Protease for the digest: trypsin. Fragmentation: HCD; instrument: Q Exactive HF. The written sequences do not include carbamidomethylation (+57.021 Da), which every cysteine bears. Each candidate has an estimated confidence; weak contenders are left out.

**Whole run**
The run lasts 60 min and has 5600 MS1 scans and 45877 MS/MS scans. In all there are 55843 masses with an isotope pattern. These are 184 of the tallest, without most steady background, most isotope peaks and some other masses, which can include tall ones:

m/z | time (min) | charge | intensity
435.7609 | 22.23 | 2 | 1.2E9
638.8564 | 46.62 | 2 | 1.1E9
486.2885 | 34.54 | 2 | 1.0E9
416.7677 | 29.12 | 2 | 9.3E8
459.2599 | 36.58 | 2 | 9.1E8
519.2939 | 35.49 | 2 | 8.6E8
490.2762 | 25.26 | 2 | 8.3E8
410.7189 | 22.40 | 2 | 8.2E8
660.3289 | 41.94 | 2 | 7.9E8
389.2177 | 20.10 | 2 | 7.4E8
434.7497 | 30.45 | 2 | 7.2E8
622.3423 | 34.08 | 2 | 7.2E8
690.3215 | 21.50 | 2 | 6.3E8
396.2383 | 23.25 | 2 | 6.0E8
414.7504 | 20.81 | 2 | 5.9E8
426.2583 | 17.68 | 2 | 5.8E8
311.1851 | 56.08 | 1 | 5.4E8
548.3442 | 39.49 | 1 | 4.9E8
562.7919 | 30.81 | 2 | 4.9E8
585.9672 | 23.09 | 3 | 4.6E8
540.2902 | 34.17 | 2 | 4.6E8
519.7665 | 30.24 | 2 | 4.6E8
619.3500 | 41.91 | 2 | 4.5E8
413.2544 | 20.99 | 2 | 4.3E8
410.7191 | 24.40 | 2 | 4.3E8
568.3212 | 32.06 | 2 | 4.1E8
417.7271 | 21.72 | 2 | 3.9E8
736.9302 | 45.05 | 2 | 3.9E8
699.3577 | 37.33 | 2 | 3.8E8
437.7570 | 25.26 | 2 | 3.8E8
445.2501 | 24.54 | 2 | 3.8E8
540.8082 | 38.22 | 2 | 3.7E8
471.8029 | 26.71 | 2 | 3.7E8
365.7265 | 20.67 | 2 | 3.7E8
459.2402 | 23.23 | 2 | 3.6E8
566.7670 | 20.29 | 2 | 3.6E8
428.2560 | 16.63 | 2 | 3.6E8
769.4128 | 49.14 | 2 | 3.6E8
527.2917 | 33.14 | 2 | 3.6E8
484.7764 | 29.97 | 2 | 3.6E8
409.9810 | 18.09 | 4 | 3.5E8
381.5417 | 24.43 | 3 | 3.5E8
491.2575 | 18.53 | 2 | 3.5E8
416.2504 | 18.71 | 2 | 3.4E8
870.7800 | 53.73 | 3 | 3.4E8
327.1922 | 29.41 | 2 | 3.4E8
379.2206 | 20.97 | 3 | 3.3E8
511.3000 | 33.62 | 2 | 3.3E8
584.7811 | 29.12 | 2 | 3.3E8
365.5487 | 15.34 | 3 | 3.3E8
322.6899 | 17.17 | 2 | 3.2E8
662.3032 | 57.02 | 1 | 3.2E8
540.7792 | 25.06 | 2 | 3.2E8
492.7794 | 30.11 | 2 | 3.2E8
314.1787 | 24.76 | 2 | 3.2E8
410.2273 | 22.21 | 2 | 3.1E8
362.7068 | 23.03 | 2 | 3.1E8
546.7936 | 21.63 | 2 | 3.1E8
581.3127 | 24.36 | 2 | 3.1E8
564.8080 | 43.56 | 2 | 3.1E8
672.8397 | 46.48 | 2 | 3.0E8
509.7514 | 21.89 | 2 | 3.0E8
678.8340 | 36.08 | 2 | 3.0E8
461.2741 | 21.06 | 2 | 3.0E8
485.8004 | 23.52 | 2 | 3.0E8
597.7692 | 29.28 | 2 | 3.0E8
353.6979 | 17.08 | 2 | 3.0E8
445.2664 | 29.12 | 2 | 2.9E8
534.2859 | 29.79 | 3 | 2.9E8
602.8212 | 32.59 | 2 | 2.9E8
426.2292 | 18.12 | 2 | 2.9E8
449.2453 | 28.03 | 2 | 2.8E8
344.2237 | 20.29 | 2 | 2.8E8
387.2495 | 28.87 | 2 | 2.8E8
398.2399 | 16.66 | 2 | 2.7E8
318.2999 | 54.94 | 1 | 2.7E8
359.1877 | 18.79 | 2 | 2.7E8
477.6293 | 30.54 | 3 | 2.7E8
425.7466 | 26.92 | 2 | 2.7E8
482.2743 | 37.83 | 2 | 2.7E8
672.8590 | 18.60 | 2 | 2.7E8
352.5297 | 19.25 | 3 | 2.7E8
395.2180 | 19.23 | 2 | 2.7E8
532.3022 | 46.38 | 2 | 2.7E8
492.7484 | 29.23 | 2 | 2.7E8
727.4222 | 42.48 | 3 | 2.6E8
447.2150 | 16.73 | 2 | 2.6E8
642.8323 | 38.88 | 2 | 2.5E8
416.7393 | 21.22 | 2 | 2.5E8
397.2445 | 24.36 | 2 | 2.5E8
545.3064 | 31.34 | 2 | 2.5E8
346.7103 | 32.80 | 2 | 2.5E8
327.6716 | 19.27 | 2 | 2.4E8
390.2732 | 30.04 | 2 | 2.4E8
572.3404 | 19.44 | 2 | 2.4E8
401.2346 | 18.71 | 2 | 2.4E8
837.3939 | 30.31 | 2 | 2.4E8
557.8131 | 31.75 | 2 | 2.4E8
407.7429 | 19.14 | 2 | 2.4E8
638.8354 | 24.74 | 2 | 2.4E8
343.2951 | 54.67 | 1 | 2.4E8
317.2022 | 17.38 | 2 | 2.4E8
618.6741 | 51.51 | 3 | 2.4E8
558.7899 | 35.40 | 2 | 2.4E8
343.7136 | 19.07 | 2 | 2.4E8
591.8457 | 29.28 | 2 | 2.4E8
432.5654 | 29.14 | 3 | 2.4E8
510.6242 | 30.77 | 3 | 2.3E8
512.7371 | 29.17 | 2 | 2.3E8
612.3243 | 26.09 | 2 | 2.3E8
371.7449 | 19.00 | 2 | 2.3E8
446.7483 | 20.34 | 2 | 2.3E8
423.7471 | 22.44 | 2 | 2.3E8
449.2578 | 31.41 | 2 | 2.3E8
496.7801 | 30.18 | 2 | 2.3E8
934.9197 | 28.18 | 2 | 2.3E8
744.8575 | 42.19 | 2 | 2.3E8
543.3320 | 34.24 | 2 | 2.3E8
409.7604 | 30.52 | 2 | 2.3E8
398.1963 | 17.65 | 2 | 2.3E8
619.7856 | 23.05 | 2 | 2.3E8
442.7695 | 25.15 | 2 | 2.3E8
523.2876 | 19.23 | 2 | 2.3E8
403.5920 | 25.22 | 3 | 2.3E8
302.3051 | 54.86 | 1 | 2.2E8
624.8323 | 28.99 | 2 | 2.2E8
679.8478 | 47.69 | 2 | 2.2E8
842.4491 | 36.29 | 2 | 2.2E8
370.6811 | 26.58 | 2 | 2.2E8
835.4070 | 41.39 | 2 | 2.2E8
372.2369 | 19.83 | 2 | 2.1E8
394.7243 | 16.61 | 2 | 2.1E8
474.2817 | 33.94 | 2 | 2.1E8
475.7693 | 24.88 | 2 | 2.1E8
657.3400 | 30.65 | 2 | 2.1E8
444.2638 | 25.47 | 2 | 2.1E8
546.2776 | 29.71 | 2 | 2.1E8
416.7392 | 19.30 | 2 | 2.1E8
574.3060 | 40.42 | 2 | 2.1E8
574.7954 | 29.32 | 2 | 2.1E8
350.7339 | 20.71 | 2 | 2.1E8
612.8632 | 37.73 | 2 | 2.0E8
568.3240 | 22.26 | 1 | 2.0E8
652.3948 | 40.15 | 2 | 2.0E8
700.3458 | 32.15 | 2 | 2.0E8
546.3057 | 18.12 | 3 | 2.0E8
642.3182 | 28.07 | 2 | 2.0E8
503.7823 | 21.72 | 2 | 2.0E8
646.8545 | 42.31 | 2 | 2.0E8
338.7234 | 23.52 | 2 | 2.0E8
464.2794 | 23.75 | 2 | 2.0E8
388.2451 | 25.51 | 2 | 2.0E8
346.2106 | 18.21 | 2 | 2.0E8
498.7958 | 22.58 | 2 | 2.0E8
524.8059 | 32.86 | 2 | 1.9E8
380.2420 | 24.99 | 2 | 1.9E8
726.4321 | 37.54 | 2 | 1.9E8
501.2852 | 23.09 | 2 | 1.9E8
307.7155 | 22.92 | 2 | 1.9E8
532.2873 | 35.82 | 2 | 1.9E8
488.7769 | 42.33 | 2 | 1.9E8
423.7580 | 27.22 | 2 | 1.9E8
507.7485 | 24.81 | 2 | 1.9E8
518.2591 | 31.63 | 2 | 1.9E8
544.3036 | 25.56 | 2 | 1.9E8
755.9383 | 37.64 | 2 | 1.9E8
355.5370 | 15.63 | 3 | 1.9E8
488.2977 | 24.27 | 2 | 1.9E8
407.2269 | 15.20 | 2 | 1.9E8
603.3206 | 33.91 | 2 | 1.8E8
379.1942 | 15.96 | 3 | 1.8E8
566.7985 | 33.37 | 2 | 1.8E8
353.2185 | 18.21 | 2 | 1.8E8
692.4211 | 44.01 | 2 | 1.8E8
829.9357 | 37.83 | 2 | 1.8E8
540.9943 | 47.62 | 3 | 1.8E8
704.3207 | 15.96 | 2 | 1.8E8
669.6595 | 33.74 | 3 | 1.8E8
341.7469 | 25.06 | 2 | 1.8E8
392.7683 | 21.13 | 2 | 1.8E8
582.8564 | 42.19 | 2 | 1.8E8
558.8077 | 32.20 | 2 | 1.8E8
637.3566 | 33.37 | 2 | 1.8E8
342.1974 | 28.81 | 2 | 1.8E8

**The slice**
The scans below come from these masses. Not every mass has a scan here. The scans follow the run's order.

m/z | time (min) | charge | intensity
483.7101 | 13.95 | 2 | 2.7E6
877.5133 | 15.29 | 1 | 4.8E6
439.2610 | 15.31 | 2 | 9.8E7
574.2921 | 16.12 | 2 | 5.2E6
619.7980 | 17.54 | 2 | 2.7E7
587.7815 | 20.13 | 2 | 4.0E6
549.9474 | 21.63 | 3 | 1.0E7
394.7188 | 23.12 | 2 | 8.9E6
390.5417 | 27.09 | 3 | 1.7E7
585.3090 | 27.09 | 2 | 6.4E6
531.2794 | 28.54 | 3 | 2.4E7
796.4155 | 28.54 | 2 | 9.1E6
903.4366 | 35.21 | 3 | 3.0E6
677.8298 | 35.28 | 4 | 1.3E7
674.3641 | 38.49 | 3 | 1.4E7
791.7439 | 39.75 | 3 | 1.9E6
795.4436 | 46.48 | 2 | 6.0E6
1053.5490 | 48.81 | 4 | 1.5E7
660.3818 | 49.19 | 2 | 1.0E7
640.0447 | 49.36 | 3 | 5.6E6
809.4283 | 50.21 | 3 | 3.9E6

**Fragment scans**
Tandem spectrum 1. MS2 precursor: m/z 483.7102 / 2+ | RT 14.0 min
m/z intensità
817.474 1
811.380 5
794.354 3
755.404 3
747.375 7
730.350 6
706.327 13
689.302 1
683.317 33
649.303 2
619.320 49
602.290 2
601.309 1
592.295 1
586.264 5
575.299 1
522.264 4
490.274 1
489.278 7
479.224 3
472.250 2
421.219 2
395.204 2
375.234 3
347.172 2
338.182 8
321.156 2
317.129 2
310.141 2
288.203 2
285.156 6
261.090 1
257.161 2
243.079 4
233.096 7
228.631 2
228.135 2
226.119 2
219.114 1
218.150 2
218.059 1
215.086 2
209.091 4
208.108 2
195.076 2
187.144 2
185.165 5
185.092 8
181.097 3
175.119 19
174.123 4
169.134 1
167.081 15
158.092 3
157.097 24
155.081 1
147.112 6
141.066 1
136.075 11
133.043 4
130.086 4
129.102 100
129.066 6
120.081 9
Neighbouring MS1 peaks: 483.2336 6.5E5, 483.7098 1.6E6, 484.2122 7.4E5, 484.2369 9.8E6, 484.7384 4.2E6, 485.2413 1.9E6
Annotated peaks:
133.043  immonium C(cam)
158.092  y1-17
175.119  y1
233.096  a2
243.079  b2-18
261.090  b2
288.203  y2
375.234  y3
472.250  y4-17
489.278  y4
649.303  y5
689.302  y6-17
706.327  y6
Best candidate: EMGCNSIR (fairly high, 90%)

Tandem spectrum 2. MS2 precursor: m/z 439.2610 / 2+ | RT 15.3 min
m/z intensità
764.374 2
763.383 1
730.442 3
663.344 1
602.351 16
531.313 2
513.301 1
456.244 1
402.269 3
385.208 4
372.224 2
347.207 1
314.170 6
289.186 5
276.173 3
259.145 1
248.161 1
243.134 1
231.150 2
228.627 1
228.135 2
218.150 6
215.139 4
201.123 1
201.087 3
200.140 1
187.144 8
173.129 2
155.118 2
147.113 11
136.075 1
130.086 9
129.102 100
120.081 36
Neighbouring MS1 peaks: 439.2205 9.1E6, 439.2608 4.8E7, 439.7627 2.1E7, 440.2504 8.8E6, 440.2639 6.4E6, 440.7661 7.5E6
Annotated peaks:
120.081  immonium F
129.102  y1-18
130.086  y1-17
147.113  y1
200.140  y2-18
201.087  internal AE
201.123  y2-17
215.139  internal EL-28
218.150  y2
243.134  internal EL
259.145  b2-17
276.173  b2
289.186  y3
314.170  internal AEL
347.207  b3
385.208  internal AELA
402.269  y4
513.301  y5-18
531.313  y5
602.351  y6
730.442  y7
Best candidate: FKAELAAK (high, 99%)

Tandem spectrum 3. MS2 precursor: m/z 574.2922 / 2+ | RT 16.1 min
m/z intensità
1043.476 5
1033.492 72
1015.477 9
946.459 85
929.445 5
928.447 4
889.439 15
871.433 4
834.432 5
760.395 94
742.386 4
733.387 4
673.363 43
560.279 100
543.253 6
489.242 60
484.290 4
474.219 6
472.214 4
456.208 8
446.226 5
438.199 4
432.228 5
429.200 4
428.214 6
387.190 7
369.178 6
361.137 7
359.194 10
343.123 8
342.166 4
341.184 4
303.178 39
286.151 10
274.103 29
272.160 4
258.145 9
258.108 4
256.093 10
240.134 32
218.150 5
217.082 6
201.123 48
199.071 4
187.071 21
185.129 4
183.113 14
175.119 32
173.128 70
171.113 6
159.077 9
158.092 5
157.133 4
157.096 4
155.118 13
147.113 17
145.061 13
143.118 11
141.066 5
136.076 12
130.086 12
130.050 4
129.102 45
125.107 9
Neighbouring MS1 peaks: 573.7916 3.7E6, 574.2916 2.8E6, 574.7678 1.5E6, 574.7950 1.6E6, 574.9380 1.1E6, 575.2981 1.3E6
Annotated peaks:
145.061  internal SG
157.133  internal LA-28
158.092  y1-17
159.077  internal GE-28
173.128  a2
175.119  y1
183.113  b2-18
185.129  internal LA
187.071  internal GE
199.071  internal ES-18
201.123  b2
217.082  internal ES
240.134  b3-18
256.093  internal SGE-18
258.108  internal EQ
258.145  b3
272.160  internal SLA
274.103  internal SGE
286.151  y2-17
303.178  y2
359.194  a4
361.137  internal SGES
369.178  b4-18
387.190  b4
446.226  a5
456.208  b5-18
472.214  y4-17
474.219  b5
489.242  y4
543.253  y5-17
560.279  y5
673.363  y6
742.386  y7-18
760.395  y7
871.433  y8-18
889.439  y8
928.447  y9-18
929.445  y9-18 iso1
946.459  y9
1015.477  y10-18
1033.492  y10
Best candidate: LSGESLAGEQR selected as M+1 (high, 99%)

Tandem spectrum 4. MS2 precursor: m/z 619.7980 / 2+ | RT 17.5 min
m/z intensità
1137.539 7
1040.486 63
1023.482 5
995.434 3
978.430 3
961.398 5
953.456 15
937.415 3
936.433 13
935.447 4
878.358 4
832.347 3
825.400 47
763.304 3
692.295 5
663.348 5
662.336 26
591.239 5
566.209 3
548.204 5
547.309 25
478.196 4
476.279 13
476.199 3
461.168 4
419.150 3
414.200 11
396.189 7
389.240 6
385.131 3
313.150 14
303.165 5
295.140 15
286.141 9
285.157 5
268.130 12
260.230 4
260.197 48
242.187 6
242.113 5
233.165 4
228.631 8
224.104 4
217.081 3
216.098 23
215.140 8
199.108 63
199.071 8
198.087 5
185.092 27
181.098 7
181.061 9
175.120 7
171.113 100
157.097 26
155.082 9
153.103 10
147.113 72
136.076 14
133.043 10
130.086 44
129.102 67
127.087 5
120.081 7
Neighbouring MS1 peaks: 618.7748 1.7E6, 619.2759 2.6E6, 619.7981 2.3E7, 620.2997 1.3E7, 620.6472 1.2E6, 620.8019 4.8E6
Annotated peaks:
129.102  y1-18
130.086  y1-17
136.076  immonium Y
147.113  y1
157.097  internal PS-28
171.113  a2
181.098  b2-18
185.092  internal PS
198.087  internal SQ-18
199.071  internal SE-18
199.108  b2
216.098  internal SQ
217.081  internal SE
242.187  y2-18
260.197  y2
268.130  b3-18
286.141  b3
295.140  internal PSQ-18
313.150  internal PSQ
389.240  y3
396.189  b4-18
414.200  b4
476.279  y4
478.196  internal QYDA
547.309  y5
591.239  internal PSQYD
662.336  y6
692.295  b6
825.400  y7
832.347  b8-18
935.447  y8-18
936.433  y8-17
953.456  y8
961.398  b9-18
1040.486  y9
1137.539  y10
Best candidate: TPSQYDASELK (high, 99%)

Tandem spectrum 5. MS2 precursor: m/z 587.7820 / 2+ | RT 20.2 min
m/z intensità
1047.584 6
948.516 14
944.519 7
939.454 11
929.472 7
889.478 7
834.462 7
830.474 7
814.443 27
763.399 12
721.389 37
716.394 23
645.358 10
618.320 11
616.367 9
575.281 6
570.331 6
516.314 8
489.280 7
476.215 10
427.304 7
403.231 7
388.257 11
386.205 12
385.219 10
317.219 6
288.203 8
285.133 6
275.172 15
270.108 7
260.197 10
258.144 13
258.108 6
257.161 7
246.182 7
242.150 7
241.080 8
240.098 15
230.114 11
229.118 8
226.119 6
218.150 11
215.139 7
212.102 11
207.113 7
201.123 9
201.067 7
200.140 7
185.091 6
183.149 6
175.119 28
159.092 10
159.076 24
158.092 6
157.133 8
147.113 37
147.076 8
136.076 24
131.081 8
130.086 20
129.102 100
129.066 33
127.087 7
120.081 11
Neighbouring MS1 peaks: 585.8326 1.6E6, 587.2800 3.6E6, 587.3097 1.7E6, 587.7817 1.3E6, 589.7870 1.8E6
Annotated peaks:
158.092  y1-17
175.119  y1
288.203  y2
385.219  y3-17
489.280  y4
618.320  y5
814.443  y7
929.472  y8
Best candidate: MNDPVESNLR (fairly high, 85%); else other (very low, 15%)
Apparently also in the isolation window: TGANDVDIAVAK (2+), giving y1 147.113, b2 159.076, y2 218.150, b3 230.114, y3 317.219, y4 388.257, y6 616.367

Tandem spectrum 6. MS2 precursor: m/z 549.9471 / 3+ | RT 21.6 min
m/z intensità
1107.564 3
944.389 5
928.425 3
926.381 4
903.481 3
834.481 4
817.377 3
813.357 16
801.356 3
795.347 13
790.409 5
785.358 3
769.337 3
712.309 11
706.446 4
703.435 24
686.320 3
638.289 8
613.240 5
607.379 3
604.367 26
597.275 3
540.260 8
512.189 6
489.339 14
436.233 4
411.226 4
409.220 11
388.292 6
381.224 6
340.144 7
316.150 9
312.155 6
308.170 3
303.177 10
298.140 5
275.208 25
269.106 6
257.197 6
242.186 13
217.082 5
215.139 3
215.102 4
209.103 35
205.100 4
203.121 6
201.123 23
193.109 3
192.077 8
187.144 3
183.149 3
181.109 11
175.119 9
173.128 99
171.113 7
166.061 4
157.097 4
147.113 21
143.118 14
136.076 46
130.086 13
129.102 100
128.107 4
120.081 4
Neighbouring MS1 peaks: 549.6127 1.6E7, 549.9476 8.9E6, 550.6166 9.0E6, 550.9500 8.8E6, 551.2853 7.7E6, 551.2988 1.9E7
Annotated peaks:
129.102  y1-18
130.086  y1-17
143.118  internal VA-28
147.113  y1
171.113  internal VA
173.128  a2
181.109  internal AH-28
187.144  internal TL-28
201.123  b2
209.103  internal AH
215.102  internal VD
215.139  internal TL
217.082  internal DT
242.186  internal LK
257.197  y2-18
269.106  internal HM
275.208  y2
298.140  internal VDT-18
308.170  internal VAH
316.150  internal VDT
340.144  internal AHM
381.224  a4
388.292  y3
409.220  b4
489.339  y4
540.260  b5
597.275  b6
604.367  y5
703.435  y6
712.309  b7
785.358  a8
795.347  b8-18
813.357  b8
834.481  y7
926.381  b9-18
944.389  b9
1107.564  y10
Best candidate: TVAHMGDTMVDTLKK selected as M+1 (high, 99%)

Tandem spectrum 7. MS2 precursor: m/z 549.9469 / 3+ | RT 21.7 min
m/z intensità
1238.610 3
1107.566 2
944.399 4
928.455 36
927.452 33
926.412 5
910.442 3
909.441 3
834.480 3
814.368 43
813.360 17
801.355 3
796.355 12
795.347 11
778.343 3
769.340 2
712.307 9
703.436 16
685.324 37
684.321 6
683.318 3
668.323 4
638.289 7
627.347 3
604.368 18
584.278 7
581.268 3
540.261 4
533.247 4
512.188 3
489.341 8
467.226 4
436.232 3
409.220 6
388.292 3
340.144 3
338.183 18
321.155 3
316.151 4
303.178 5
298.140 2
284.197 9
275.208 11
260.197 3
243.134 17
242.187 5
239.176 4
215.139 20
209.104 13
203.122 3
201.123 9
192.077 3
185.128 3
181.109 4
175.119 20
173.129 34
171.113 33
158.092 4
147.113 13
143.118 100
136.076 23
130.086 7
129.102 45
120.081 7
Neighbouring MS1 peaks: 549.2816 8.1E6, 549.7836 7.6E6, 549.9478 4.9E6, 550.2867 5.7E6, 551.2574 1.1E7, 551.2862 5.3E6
Annotated peaks:
129.102  y1-18
130.086  y1-17
147.113  y1
173.129  a2
201.123  b2
275.208  y2
298.140  internal VDT-18
316.151  internal VDT
340.144  internal AHM
388.292  y3
409.220  b4
489.341  y4
540.261  b5
604.368  y5
703.436  y6
712.307  b7
795.347  b8-18
796.355  b8-18 iso1
813.360  b8
814.368  b8 iso1
834.480  y7
944.399  b9
1107.566  y10
1238.610  y11
Best candidate: TVAHMGDTMVDTLKK selected as M+1 (high, 98%)

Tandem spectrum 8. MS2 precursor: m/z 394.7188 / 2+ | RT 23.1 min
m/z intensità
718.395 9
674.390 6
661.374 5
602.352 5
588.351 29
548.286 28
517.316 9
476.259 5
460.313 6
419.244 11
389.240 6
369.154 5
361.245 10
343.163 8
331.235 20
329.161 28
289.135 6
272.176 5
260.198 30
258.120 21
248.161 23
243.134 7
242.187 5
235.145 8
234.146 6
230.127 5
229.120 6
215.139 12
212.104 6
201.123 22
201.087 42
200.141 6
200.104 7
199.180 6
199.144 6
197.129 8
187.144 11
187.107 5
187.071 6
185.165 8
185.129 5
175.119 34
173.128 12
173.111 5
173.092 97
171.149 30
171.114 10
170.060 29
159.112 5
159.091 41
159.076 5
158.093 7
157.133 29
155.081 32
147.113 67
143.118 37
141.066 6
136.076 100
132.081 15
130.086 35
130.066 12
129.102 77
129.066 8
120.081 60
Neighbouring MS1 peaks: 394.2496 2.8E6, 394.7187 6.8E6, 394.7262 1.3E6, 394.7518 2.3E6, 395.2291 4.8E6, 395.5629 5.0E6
Annotated peaks:
129.102  y1-18
130.086  y1-17
147.113  y1
159.091  immonium W
173.092  a2
201.087  b2
242.187  y2-18
260.198  y2
329.161  internal AWA
331.235  y3
517.316  y4
588.351  y5
Best candidate: AEAWALK (high, 99%)

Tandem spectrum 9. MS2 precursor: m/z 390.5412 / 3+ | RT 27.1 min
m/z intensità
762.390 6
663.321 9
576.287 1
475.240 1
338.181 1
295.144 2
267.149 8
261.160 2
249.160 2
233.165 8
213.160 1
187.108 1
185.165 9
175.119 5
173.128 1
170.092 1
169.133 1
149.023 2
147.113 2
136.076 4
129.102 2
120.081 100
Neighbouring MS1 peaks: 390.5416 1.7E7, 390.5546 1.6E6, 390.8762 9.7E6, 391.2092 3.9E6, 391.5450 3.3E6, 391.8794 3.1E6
Annotated peaks:
120.081  immonium F
136.076  immonium Y
175.119  y1
185.165  internal IV-28
187.108  internal VS
213.160  internal IV
233.165  internal FI-28
261.160  internal FI
267.149  a2
295.144  b2
338.181  y2
475.240  y3
576.287  y4
663.321  y5
762.390  y6
Best candidate: FFIVSTHYR (high, 99%)

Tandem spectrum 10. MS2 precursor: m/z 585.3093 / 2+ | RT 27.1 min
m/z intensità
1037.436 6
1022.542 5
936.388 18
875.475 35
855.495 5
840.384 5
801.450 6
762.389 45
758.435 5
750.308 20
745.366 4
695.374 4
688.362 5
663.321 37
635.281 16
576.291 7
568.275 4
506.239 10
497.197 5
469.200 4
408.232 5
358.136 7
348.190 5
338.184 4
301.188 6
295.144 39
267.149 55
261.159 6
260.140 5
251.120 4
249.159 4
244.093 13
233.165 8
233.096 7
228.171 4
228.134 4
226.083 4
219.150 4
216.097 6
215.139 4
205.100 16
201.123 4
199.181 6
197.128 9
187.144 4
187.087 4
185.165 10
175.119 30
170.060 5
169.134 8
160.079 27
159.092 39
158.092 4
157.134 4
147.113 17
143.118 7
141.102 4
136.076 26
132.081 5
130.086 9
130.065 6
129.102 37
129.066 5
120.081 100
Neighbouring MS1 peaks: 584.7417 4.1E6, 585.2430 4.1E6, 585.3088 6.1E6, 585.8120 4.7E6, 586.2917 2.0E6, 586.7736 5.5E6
Same neutral mass as scan 9, at another charge and at about the same time. The peaks in common include that scan's b2, y1, y2, y4, y5 and y6.
Annotated peaks:
120.081  immonium F
136.076  immonium Y
158.092  y1-17
175.119  y1
233.165  internal FI-28
261.159  internal FI
267.149  a2
295.144  b2
338.184  y2
408.232  b3
576.291  y4
663.321  y5
695.374  b6
745.366  y6-17
762.389  y6
875.475  y7
1022.542  y8
Best candidate: FFIVSTHYR (high, 99%)
Apparently also in the isolation window: MTWDEAMER (2+), giving b2 233.096, y4 506.239, y5 635.281, y6 750.308, y7 936.388, y8 1037.436

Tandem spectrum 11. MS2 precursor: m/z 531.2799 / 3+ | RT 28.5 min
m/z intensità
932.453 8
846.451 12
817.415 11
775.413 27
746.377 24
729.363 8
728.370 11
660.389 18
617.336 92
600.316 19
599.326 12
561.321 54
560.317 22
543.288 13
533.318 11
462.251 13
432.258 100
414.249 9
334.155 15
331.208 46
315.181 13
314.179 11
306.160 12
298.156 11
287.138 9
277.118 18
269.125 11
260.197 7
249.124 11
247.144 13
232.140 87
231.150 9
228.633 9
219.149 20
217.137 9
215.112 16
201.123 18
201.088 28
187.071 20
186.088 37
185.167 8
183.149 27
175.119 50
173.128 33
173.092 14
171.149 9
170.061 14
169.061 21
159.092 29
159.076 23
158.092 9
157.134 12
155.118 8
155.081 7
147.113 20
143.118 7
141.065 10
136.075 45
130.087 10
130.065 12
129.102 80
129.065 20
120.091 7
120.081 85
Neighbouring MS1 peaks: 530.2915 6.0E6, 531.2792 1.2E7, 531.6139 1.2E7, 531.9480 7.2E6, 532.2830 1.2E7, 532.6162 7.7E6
Annotated peaks:
120.081  immonium F
158.092  b2^2+
159.076  internal DA-28
159.092  immonium W
173.092  internal AE-28
173.128  internal TV-28
175.119  y1
186.088  internal GQ
187.071  internal DA
201.088  internal AE
201.123  internal TV
215.112  y2-17
219.149  internal FV-28
232.140  y2
247.144  internal FV
298.156  b2-17
306.160  internal WF-28
314.179  y3-17
315.181  b2
331.208  y3
334.155  internal WF
414.249  y4-18
432.258  y4
462.251  b3
543.288  y5-17
560.317  y5
561.321  b4
599.326  y6-18
600.316  y6-17
617.336  y6
660.389  b5
728.370  y7-18
729.363  y7-17
746.377  y7
775.413  b6
817.415  y8
846.451  b7
932.453  y9
Best candidate: KWFVVDAEGQTVGR (high, 99%)

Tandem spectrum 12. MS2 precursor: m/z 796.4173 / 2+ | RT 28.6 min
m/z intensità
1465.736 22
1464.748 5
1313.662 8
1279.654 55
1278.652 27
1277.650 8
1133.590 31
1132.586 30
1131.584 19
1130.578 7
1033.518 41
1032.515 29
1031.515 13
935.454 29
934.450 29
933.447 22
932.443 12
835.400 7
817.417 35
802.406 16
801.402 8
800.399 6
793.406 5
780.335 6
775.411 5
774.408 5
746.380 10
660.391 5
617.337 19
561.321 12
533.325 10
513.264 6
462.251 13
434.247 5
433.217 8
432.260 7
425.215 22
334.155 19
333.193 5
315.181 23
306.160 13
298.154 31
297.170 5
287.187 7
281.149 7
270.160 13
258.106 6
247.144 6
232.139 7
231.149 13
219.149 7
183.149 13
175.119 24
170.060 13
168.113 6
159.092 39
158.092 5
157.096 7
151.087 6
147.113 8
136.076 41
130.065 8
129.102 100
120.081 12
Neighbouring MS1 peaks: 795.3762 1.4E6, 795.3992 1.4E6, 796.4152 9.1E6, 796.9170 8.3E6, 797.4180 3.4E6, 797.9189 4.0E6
The same neutral mass as scan 11, in a different charge state and at about the same time. Recurring here: that scan's b6, y1, y2, y4, y6, y7, y8 and y9.
Annotated peaks:
120.081  immonium F
158.092  y1-17
159.092  immonium W
175.119  y1
232.139  y2
287.187  a2
297.170  b2-18
298.154  b2-17
315.181  b2
432.260  y4
462.251  b3
533.325  a4
561.321  b4
617.337  y6
660.391  b5
746.380  y7
775.411  b6
800.399  y8-17
817.417  y8
932.443  y9
1031.515  y10
1032.515  b9
1130.578  y11
1277.650  y12
Best candidate: KWFVVDAEGQTVGR (high, 99%)

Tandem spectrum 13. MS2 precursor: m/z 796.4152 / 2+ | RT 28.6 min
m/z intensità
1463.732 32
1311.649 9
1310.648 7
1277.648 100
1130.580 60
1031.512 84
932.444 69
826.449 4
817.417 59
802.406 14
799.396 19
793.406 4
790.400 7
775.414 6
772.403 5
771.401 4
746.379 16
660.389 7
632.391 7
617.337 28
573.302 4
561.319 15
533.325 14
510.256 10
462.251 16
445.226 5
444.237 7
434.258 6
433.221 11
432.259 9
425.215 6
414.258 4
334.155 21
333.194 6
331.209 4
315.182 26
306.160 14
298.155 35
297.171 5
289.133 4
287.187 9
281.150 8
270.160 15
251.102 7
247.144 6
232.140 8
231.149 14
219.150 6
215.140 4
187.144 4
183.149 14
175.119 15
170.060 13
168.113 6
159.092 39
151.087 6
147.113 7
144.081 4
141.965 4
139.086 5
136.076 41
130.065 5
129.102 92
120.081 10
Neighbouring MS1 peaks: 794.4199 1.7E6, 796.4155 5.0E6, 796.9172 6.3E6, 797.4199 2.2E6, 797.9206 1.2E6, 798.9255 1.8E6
Same neutral mass as scan 11, in a different charge state and at about the same time. The peaks in common include that scan's y1, y2, y3, y4, y6, y7, y8 and y9.
Annotated peaks:
120.081  immonium F
159.092  immonium W
175.119  y1
219.150  internal FV-28
232.140  y2
247.144  internal FV
287.187  a2
297.171  b2-18
298.155  b2-17
306.160  internal WF-28
315.182  b2
331.209  y3
334.155  internal WF
432.259  y4
433.221  internal WFV
434.258  a3
444.237  b3-18
445.226  b3-17
462.251  b3
533.325  a4
561.319  b4
617.337  y6
632.391  a5
660.389  b5
746.379  y7
775.414  b6
817.417  y8
932.444  y9
1031.512  y10
1130.580  y11
1277.648  y12
1463.732  y13
Best candidate: KWFVVDAEGQTVGR (high, 99%)

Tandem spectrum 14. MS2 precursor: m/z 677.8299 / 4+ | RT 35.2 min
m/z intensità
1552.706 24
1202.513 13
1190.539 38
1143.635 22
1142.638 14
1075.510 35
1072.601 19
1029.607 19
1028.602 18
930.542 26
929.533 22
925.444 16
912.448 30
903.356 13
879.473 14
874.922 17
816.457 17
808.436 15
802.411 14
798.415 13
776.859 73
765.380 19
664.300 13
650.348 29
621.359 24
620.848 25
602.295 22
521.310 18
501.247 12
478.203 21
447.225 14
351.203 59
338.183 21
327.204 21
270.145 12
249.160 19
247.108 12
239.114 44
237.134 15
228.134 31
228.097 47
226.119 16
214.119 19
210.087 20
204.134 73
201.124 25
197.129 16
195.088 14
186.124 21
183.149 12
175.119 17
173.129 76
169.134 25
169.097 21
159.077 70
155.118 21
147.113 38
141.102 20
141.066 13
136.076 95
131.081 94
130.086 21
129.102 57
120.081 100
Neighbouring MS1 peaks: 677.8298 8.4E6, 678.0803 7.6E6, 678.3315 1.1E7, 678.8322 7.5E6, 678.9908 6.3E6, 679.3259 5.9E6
Annotated peaks:
120.081  immonium F
129.102  y1-18
130.086  y1-17
131.081  a2
136.076  immonium Y
141.066  b2-18
141.102  internal PA-28
147.113  y1
159.077  b2
169.097  internal PA
169.134  internal PV-28
173.129  internal SL-28
186.124  y2-18
195.088  internal GH
197.129  internal PV
201.124  internal SL
204.134  y2
226.119  internal PAG
228.097  b3-18
237.134  internal VH
239.114  internal HT
338.183  internal TVH
351.203  y3
447.225  internal EGLF
478.203  internal PAGHD
501.247  internal YTVH
521.310  y5
650.348  y6
664.300  y11^2+
765.380  y7
776.859  y14^2+
874.922  y16^2+
912.448  y8
925.444  y17^2+
1075.510  y9
1190.539  y10
1552.706  y14
Best candidate: ASSLYTVHTPVPAGHDYFDEGLFGK (high, 99%)

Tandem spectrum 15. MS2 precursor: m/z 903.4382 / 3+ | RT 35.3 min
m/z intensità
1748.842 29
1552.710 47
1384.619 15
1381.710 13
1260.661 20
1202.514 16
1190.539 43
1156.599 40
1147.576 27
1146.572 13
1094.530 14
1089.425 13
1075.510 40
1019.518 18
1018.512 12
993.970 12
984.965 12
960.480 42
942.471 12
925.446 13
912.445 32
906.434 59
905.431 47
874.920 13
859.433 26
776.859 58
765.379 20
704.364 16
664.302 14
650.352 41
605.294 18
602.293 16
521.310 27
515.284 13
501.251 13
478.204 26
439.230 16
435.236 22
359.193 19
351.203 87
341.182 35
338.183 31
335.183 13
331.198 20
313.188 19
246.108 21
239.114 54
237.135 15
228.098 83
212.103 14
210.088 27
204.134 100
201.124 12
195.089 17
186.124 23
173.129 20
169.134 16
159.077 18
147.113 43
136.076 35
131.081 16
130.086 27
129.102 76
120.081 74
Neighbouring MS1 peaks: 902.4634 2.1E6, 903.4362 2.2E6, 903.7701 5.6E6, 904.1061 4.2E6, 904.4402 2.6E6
Same neutral mass as scan 14, at another charge and at about the same time. The peaks in common include scan 14's y8, y9, y10, y11^2+, y14, y14^2+, y16^2+ and y17^2+.
Annotated peaks:
120.081  immonium F
129.102  y1-18
130.086  y1-17
131.081  a2
136.076  immonium Y
147.113  y1
159.077  b2
173.129  internal SL-28
186.124  y2-18
195.089  internal GH
201.124  internal SL
204.134  y2
228.098  b3-18
237.135  internal VH
239.114  internal HT
246.108  b3
331.198  a4
338.183  internal TVH
341.182  b4-18
351.203  y3
359.193  b4
435.236  internal VHTP
439.230  internal TVHT
478.204  internal PAGHD
521.310  y5
605.294  b6-18
650.352  y6
664.302  y11^2+
704.364  b7-18
765.379  y7
776.859  y14^2+
859.433  b8
874.920  y16^2+
912.445  y8
925.446  y17^2+
942.471  b9-18
960.480  b9
984.965  y18-18^2+
993.970  y18^2+
1075.510  y9
1156.599  b11
1190.539  y10
1381.710  b14
1384.619  y12
1552.710  y14
1748.842  y16
Best candidate: ASSLYTVHTPVPAGHDYFDEGLFGK (high, 99%)

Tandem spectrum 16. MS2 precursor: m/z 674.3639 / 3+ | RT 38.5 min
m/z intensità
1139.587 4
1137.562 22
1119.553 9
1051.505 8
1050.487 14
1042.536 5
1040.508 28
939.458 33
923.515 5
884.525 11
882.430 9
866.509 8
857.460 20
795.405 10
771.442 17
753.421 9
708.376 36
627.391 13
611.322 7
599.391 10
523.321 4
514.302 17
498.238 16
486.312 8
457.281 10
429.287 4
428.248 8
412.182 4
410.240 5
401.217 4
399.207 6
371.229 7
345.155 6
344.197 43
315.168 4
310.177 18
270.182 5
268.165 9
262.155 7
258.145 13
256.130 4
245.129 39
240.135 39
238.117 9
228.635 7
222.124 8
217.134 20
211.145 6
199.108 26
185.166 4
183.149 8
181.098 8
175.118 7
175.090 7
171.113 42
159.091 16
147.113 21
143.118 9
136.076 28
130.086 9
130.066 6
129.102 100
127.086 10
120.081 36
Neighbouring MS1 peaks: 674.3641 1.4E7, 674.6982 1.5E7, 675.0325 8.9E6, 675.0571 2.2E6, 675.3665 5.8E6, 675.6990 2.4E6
Annotated peaks:
120.081  immonium F
129.102  y1-18
130.086  y1-17
136.076  immonium Y
143.118  internal LG-28
147.113  y1
171.113  internal LG
181.098  internal PT-18
183.149  internal LP-28
199.108  internal PT
211.145  internal LP
217.134  internal PF-28
238.117  internal PTG-18
240.135  b2-18
245.129  internal PF
256.130  internal PTG
258.145  b2
268.165  internal GLP
270.182  internal VLG
310.177  y2
344.197  internal PFV
399.207  internal PLGM
457.281  internal PFVL
498.238  y4
514.302  internal PFVLG
611.322  y5
627.391  internal PFVLGL
708.376  y6
771.442  b7
795.405  y7
866.509  b8-18
882.430  y8
884.525  b8
939.458  y9
1040.508  y10
1119.553  y11-18
1137.562  y11
Best candidate: EKPFVLGLPTGSSPLGMYK (high, 99%)

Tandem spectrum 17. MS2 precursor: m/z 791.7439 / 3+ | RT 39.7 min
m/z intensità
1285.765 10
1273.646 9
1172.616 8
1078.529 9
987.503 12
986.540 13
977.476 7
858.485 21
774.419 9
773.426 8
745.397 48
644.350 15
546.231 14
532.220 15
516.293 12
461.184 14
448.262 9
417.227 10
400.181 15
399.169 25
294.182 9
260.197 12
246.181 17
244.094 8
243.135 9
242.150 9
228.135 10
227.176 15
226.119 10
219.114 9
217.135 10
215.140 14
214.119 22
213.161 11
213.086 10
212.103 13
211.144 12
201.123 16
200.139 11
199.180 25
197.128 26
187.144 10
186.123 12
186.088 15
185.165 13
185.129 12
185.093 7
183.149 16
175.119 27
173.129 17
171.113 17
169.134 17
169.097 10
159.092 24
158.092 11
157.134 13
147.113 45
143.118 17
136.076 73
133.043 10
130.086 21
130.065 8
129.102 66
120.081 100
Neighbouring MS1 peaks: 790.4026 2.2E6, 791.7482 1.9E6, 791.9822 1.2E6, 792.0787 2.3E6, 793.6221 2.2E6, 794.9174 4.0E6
Annotated peaks:
120.081  immonium F
158.092  a2
175.119  y1
186.088  b2
242.150  internal AGI
244.094  internal AGD
417.227  y3
516.293  y4
644.350  y5
745.397  y6
858.485  y7
986.540  y8
987.503  b10
1172.616  y10
1273.646  y11
Best candidate: NAGDFLQAGILTDAQITQVNQR (high, 99%)

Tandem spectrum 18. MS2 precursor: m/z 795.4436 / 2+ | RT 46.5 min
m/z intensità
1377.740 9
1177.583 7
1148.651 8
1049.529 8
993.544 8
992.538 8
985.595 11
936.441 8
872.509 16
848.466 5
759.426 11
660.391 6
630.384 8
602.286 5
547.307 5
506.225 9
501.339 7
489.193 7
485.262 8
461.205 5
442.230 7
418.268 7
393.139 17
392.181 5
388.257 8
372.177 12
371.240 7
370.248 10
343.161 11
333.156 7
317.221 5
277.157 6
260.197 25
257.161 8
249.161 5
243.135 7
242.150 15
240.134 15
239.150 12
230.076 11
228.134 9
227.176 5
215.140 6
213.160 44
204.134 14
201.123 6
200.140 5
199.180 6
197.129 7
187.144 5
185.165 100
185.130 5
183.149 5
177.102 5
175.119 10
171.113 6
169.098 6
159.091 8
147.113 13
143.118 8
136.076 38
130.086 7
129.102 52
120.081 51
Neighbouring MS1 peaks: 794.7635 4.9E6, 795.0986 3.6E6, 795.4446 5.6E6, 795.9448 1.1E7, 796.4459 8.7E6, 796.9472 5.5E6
Annotated peaks:
136.076  immonium Y
185.165  a2
213.160  b2
260.197  y2
343.161  internal LND
370.248  y3-18
372.177  internal LEE
388.257  y3
392.181  internal DYL
393.139  internal NDY
442.230  b4
485.262  internal LLEE
501.339  y4
506.225  internal LNDY
630.384  y5
759.426  y6
872.509  y7
985.595  y8
1148.651  y9
1377.740  y11
Best candidate: VLNDYLLEEIQKL (high, 99%)

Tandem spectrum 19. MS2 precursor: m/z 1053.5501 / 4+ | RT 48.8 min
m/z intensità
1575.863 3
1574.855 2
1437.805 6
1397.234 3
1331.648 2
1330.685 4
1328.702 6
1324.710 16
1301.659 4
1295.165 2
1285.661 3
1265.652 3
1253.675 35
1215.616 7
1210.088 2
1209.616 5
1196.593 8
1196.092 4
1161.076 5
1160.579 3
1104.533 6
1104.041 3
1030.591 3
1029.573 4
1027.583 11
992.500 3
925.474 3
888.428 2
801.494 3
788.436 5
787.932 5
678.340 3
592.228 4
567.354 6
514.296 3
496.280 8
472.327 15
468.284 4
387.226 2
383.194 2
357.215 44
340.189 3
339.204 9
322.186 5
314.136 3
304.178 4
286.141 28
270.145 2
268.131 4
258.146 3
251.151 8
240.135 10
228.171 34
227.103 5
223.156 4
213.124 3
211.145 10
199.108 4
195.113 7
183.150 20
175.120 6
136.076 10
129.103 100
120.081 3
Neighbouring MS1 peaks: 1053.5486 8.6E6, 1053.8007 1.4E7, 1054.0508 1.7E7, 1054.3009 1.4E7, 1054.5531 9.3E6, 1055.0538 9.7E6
Annotated peaks:
120.081  immonium F
136.076  immonium Y
175.120  y1
199.108  internal EP-28
211.145  b2-17
223.156  internal LH-28
227.103  internal EP
228.171  b2
240.135  internal KE-18
251.151  internal LH
258.146  internal KE
314.136  internal PSE
339.204  b3-18
340.189  b3-17
357.215  b3
468.284  internal KEPL
472.327  y4
514.296  y9^2+
567.354  b5
592.228  internal PSEYD
787.932  y14^2+
788.436  y14^2+ iso1
801.494  y7
925.474  b23^3+
992.500  b17^2+
1027.583  y9
1215.616  y31^3+
1253.675  y11
1285.661  y33^3+
1324.710  y12
1328.702  y23^2+
1397.234  y24^2+
1437.805  y13
1574.855  y14
1575.863  y14 iso1
Best candidate: VKEPLPSEYDLFHEGQ(deam)ILYTYLHLAPEPELTDALLR (low, 45%); else VKEPLPSEYDLFHEGQILYTYLHLAPEPELTDALLR selected as M+1 (low, 40%)
The extra dalton could be deamidation or an isotope peak.

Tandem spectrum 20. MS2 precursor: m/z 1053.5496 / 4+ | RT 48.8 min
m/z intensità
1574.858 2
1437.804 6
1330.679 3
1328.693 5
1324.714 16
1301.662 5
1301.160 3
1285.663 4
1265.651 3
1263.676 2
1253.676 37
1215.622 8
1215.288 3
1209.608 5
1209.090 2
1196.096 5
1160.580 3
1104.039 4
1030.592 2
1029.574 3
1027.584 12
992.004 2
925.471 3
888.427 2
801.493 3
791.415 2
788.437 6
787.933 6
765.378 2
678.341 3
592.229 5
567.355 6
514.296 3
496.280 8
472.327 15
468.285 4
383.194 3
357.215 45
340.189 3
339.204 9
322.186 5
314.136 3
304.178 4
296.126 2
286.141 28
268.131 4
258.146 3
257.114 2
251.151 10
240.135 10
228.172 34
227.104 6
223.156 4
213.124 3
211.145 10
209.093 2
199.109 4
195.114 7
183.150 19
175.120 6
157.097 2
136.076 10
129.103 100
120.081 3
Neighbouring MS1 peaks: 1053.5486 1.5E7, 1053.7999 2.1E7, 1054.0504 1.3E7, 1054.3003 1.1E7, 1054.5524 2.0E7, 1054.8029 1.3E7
Annotated peaks:
120.081  immonium F
136.076  immonium Y
175.120  y1
199.109  internal EP-28
209.093  internal EP-18
211.145  b2-17
223.156  internal LH-28
227.104  internal EP
228.172  b2
240.135  internal KE-18
251.151  internal LH
258.146  internal KE
296.126  internal PSE-18
314.136  internal PSE
339.204  b3-18
340.189  b3-17
357.215  b3
468.285  internal KEPL
472.327  y4
514.296  y9^2+
567.355  b5
592.229  internal PSEYD
787.933  y14^2+
788.437  y14^2+ iso1
801.493  y7
992.004  b17^2+
1027.584  y9
1215.288  y31^3+
1215.622  y31^3+ iso1
1253.676  y11
1324.714  y12
1437.804  y13
1574.858  y14
Best candidate: VKEPLPSEYDLFHEGQILYTYLHLAPEPELTDALLR selected as M+1 (fairly high, 90%)

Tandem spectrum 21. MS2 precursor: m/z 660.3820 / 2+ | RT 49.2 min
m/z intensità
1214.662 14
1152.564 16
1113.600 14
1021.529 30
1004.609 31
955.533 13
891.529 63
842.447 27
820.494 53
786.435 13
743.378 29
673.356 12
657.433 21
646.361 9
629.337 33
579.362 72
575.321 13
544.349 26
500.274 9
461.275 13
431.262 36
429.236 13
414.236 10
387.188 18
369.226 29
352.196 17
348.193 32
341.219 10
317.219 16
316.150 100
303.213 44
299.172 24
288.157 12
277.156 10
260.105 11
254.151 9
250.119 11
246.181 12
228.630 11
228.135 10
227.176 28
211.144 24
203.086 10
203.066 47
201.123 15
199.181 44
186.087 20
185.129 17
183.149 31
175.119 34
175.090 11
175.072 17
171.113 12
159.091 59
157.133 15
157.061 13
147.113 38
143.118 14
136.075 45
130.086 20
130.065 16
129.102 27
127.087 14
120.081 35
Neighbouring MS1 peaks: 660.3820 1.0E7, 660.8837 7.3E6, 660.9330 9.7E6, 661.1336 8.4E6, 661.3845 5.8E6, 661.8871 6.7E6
Annotated peaks:
129.102  y1-18
130.086  y1-17
136.075  immonium Y
147.113  y1
175.072  a2
203.066  b2
246.181  y2
288.157  a3
299.172  internal LNA
316.150  b3
317.219  y3
341.219  internal LLN
348.193  internal LAY
414.236  y4-17
429.236  b4
431.262  y4
461.275  internal ILAY
500.274  b5
544.349  y5
657.433  y6
820.494  y7
891.529  y8
1004.609  y9
Best candidate: SDILAYLLNAVK (high, 99%)

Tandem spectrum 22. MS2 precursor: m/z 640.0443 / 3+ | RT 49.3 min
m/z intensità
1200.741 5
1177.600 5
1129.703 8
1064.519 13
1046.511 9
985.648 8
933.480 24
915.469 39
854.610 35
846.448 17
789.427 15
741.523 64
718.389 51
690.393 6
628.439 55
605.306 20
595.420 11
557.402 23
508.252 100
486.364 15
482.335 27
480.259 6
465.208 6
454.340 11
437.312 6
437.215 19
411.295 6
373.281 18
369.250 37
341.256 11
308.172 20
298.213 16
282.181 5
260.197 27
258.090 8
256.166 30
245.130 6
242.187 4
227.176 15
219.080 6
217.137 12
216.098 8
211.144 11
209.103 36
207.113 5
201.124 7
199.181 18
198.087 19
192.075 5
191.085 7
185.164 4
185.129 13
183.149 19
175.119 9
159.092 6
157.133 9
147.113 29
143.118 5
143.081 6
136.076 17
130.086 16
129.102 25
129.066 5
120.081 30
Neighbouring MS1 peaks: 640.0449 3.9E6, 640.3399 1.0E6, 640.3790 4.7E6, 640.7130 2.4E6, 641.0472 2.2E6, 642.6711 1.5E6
Annotated peaks:
129.066  internal AG
129.102  y1-18
130.086  y1-17
143.081  internal AA
147.113  y1
157.133  internal IA-28
183.149  internal PI-28
185.129  internal IA
191.085  internal SM-28
198.087  internal AGS-18
199.181  internal LL-28
209.103  b2
211.144  internal PI
216.098  internal AGS
217.137  internal ML-28
219.080  internal SM
227.176  internal LL
242.187  y2-18
245.130  internal ML
256.166  internal LAA
260.197  y2
282.181  internal API
298.213  internal LLA
308.172  b3
369.250  internal LLAA
373.281  y3
411.295  internal ALLL
437.215  b4
480.259  a5
486.364  y4
508.252  b5
557.402  y5
605.306  b6
628.439  y6
690.393  a7
718.389  b7
741.523  y7
789.427  b8
846.448  b9
854.610  y8
915.469  b10-18
933.480  b10
985.648  y9
1046.511  b11-18
1064.519  b11
1129.703  y11
1177.600  b12
1200.741  y12
Best candidate: AHVEAPIAGSMLLAALLLK (high, 99%)

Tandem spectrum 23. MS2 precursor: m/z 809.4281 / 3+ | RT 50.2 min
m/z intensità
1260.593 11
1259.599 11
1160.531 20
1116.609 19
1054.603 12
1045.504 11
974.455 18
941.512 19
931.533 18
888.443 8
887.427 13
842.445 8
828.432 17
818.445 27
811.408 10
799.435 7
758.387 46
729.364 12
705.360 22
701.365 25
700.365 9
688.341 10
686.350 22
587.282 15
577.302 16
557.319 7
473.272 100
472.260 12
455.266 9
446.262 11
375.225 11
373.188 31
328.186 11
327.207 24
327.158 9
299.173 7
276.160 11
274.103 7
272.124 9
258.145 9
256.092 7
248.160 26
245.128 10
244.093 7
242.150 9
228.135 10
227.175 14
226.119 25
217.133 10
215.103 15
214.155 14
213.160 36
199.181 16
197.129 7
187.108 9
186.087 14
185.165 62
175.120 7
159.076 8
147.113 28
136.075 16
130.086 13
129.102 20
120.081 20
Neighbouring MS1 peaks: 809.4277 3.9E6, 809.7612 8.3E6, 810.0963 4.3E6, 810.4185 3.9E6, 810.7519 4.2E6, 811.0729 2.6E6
Annotated peaks:
129.102  y1-18
130.086  y1-17
147.113  y1
159.076  internal AS
185.165  a2
187.108  internal VD-28
199.181  internal LL-28
213.160  b2
215.103  internal VD
226.119  internal PQ
227.175  internal LL
228.135  y4-18^2+
248.160  y2
256.092  internal DAS-18
272.124  internal VDG
274.103  internal DAS
327.207  b3
328.186  internal LVD
455.266  y4-18
473.272  y4
557.319  b5
587.282  y5-17
701.365  y6
729.364  b7
758.387  y7
811.408  b8-17
828.432  b8
887.427  y8
941.512  b9
974.455  y9
1045.504  y10
1054.603  b10
1160.531  y11
1259.599  y12
1260.593  y12 iso1
Best candidate: VLNMVDGVLLLVDASEGPMPQTK (high, 99%)

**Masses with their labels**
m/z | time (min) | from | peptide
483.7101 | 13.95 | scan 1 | EMGCNSIR
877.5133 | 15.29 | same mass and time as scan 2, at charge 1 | FKAELAAK
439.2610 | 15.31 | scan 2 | FKAELAAK
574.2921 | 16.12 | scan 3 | LSGESLAGEQR selected as M+1
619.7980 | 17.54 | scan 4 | TPSQYDASELK
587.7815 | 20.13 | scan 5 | MNDPVESNLR
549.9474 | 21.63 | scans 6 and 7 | TVAHMGDTMVDTLKK selected as M+1
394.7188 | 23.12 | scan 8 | AEAWALK
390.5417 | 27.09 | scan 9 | FFIVSTHYR
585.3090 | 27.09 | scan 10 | FFIVSTHYR
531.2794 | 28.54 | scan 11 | KWFVVDAEGQTVGR
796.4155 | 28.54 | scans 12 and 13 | KWFVVDAEGQTVGR
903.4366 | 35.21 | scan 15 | ASSLYTVHTPVPAGHDYFDEGLFGK
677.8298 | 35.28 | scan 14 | ASSLYTVHTPVPAGHDYFDEGLFGK
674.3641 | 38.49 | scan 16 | EKPFVLGLPTGSSPLGMYK
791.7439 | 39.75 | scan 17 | NAGDFLQAGILTDAQITQVNQR
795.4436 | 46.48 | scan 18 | VLNDYLLEEIQKL
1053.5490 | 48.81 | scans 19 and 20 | VKEPLPSEYDLFHEGQILYTYLHLAPEPELTDALLR selected as M+1
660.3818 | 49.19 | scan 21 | SDILAYLLNAVK
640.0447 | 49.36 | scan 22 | AHVEAPIAGSMLLAALLLK
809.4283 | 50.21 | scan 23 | VLNMVDGVLLLVDASEGPMPQTK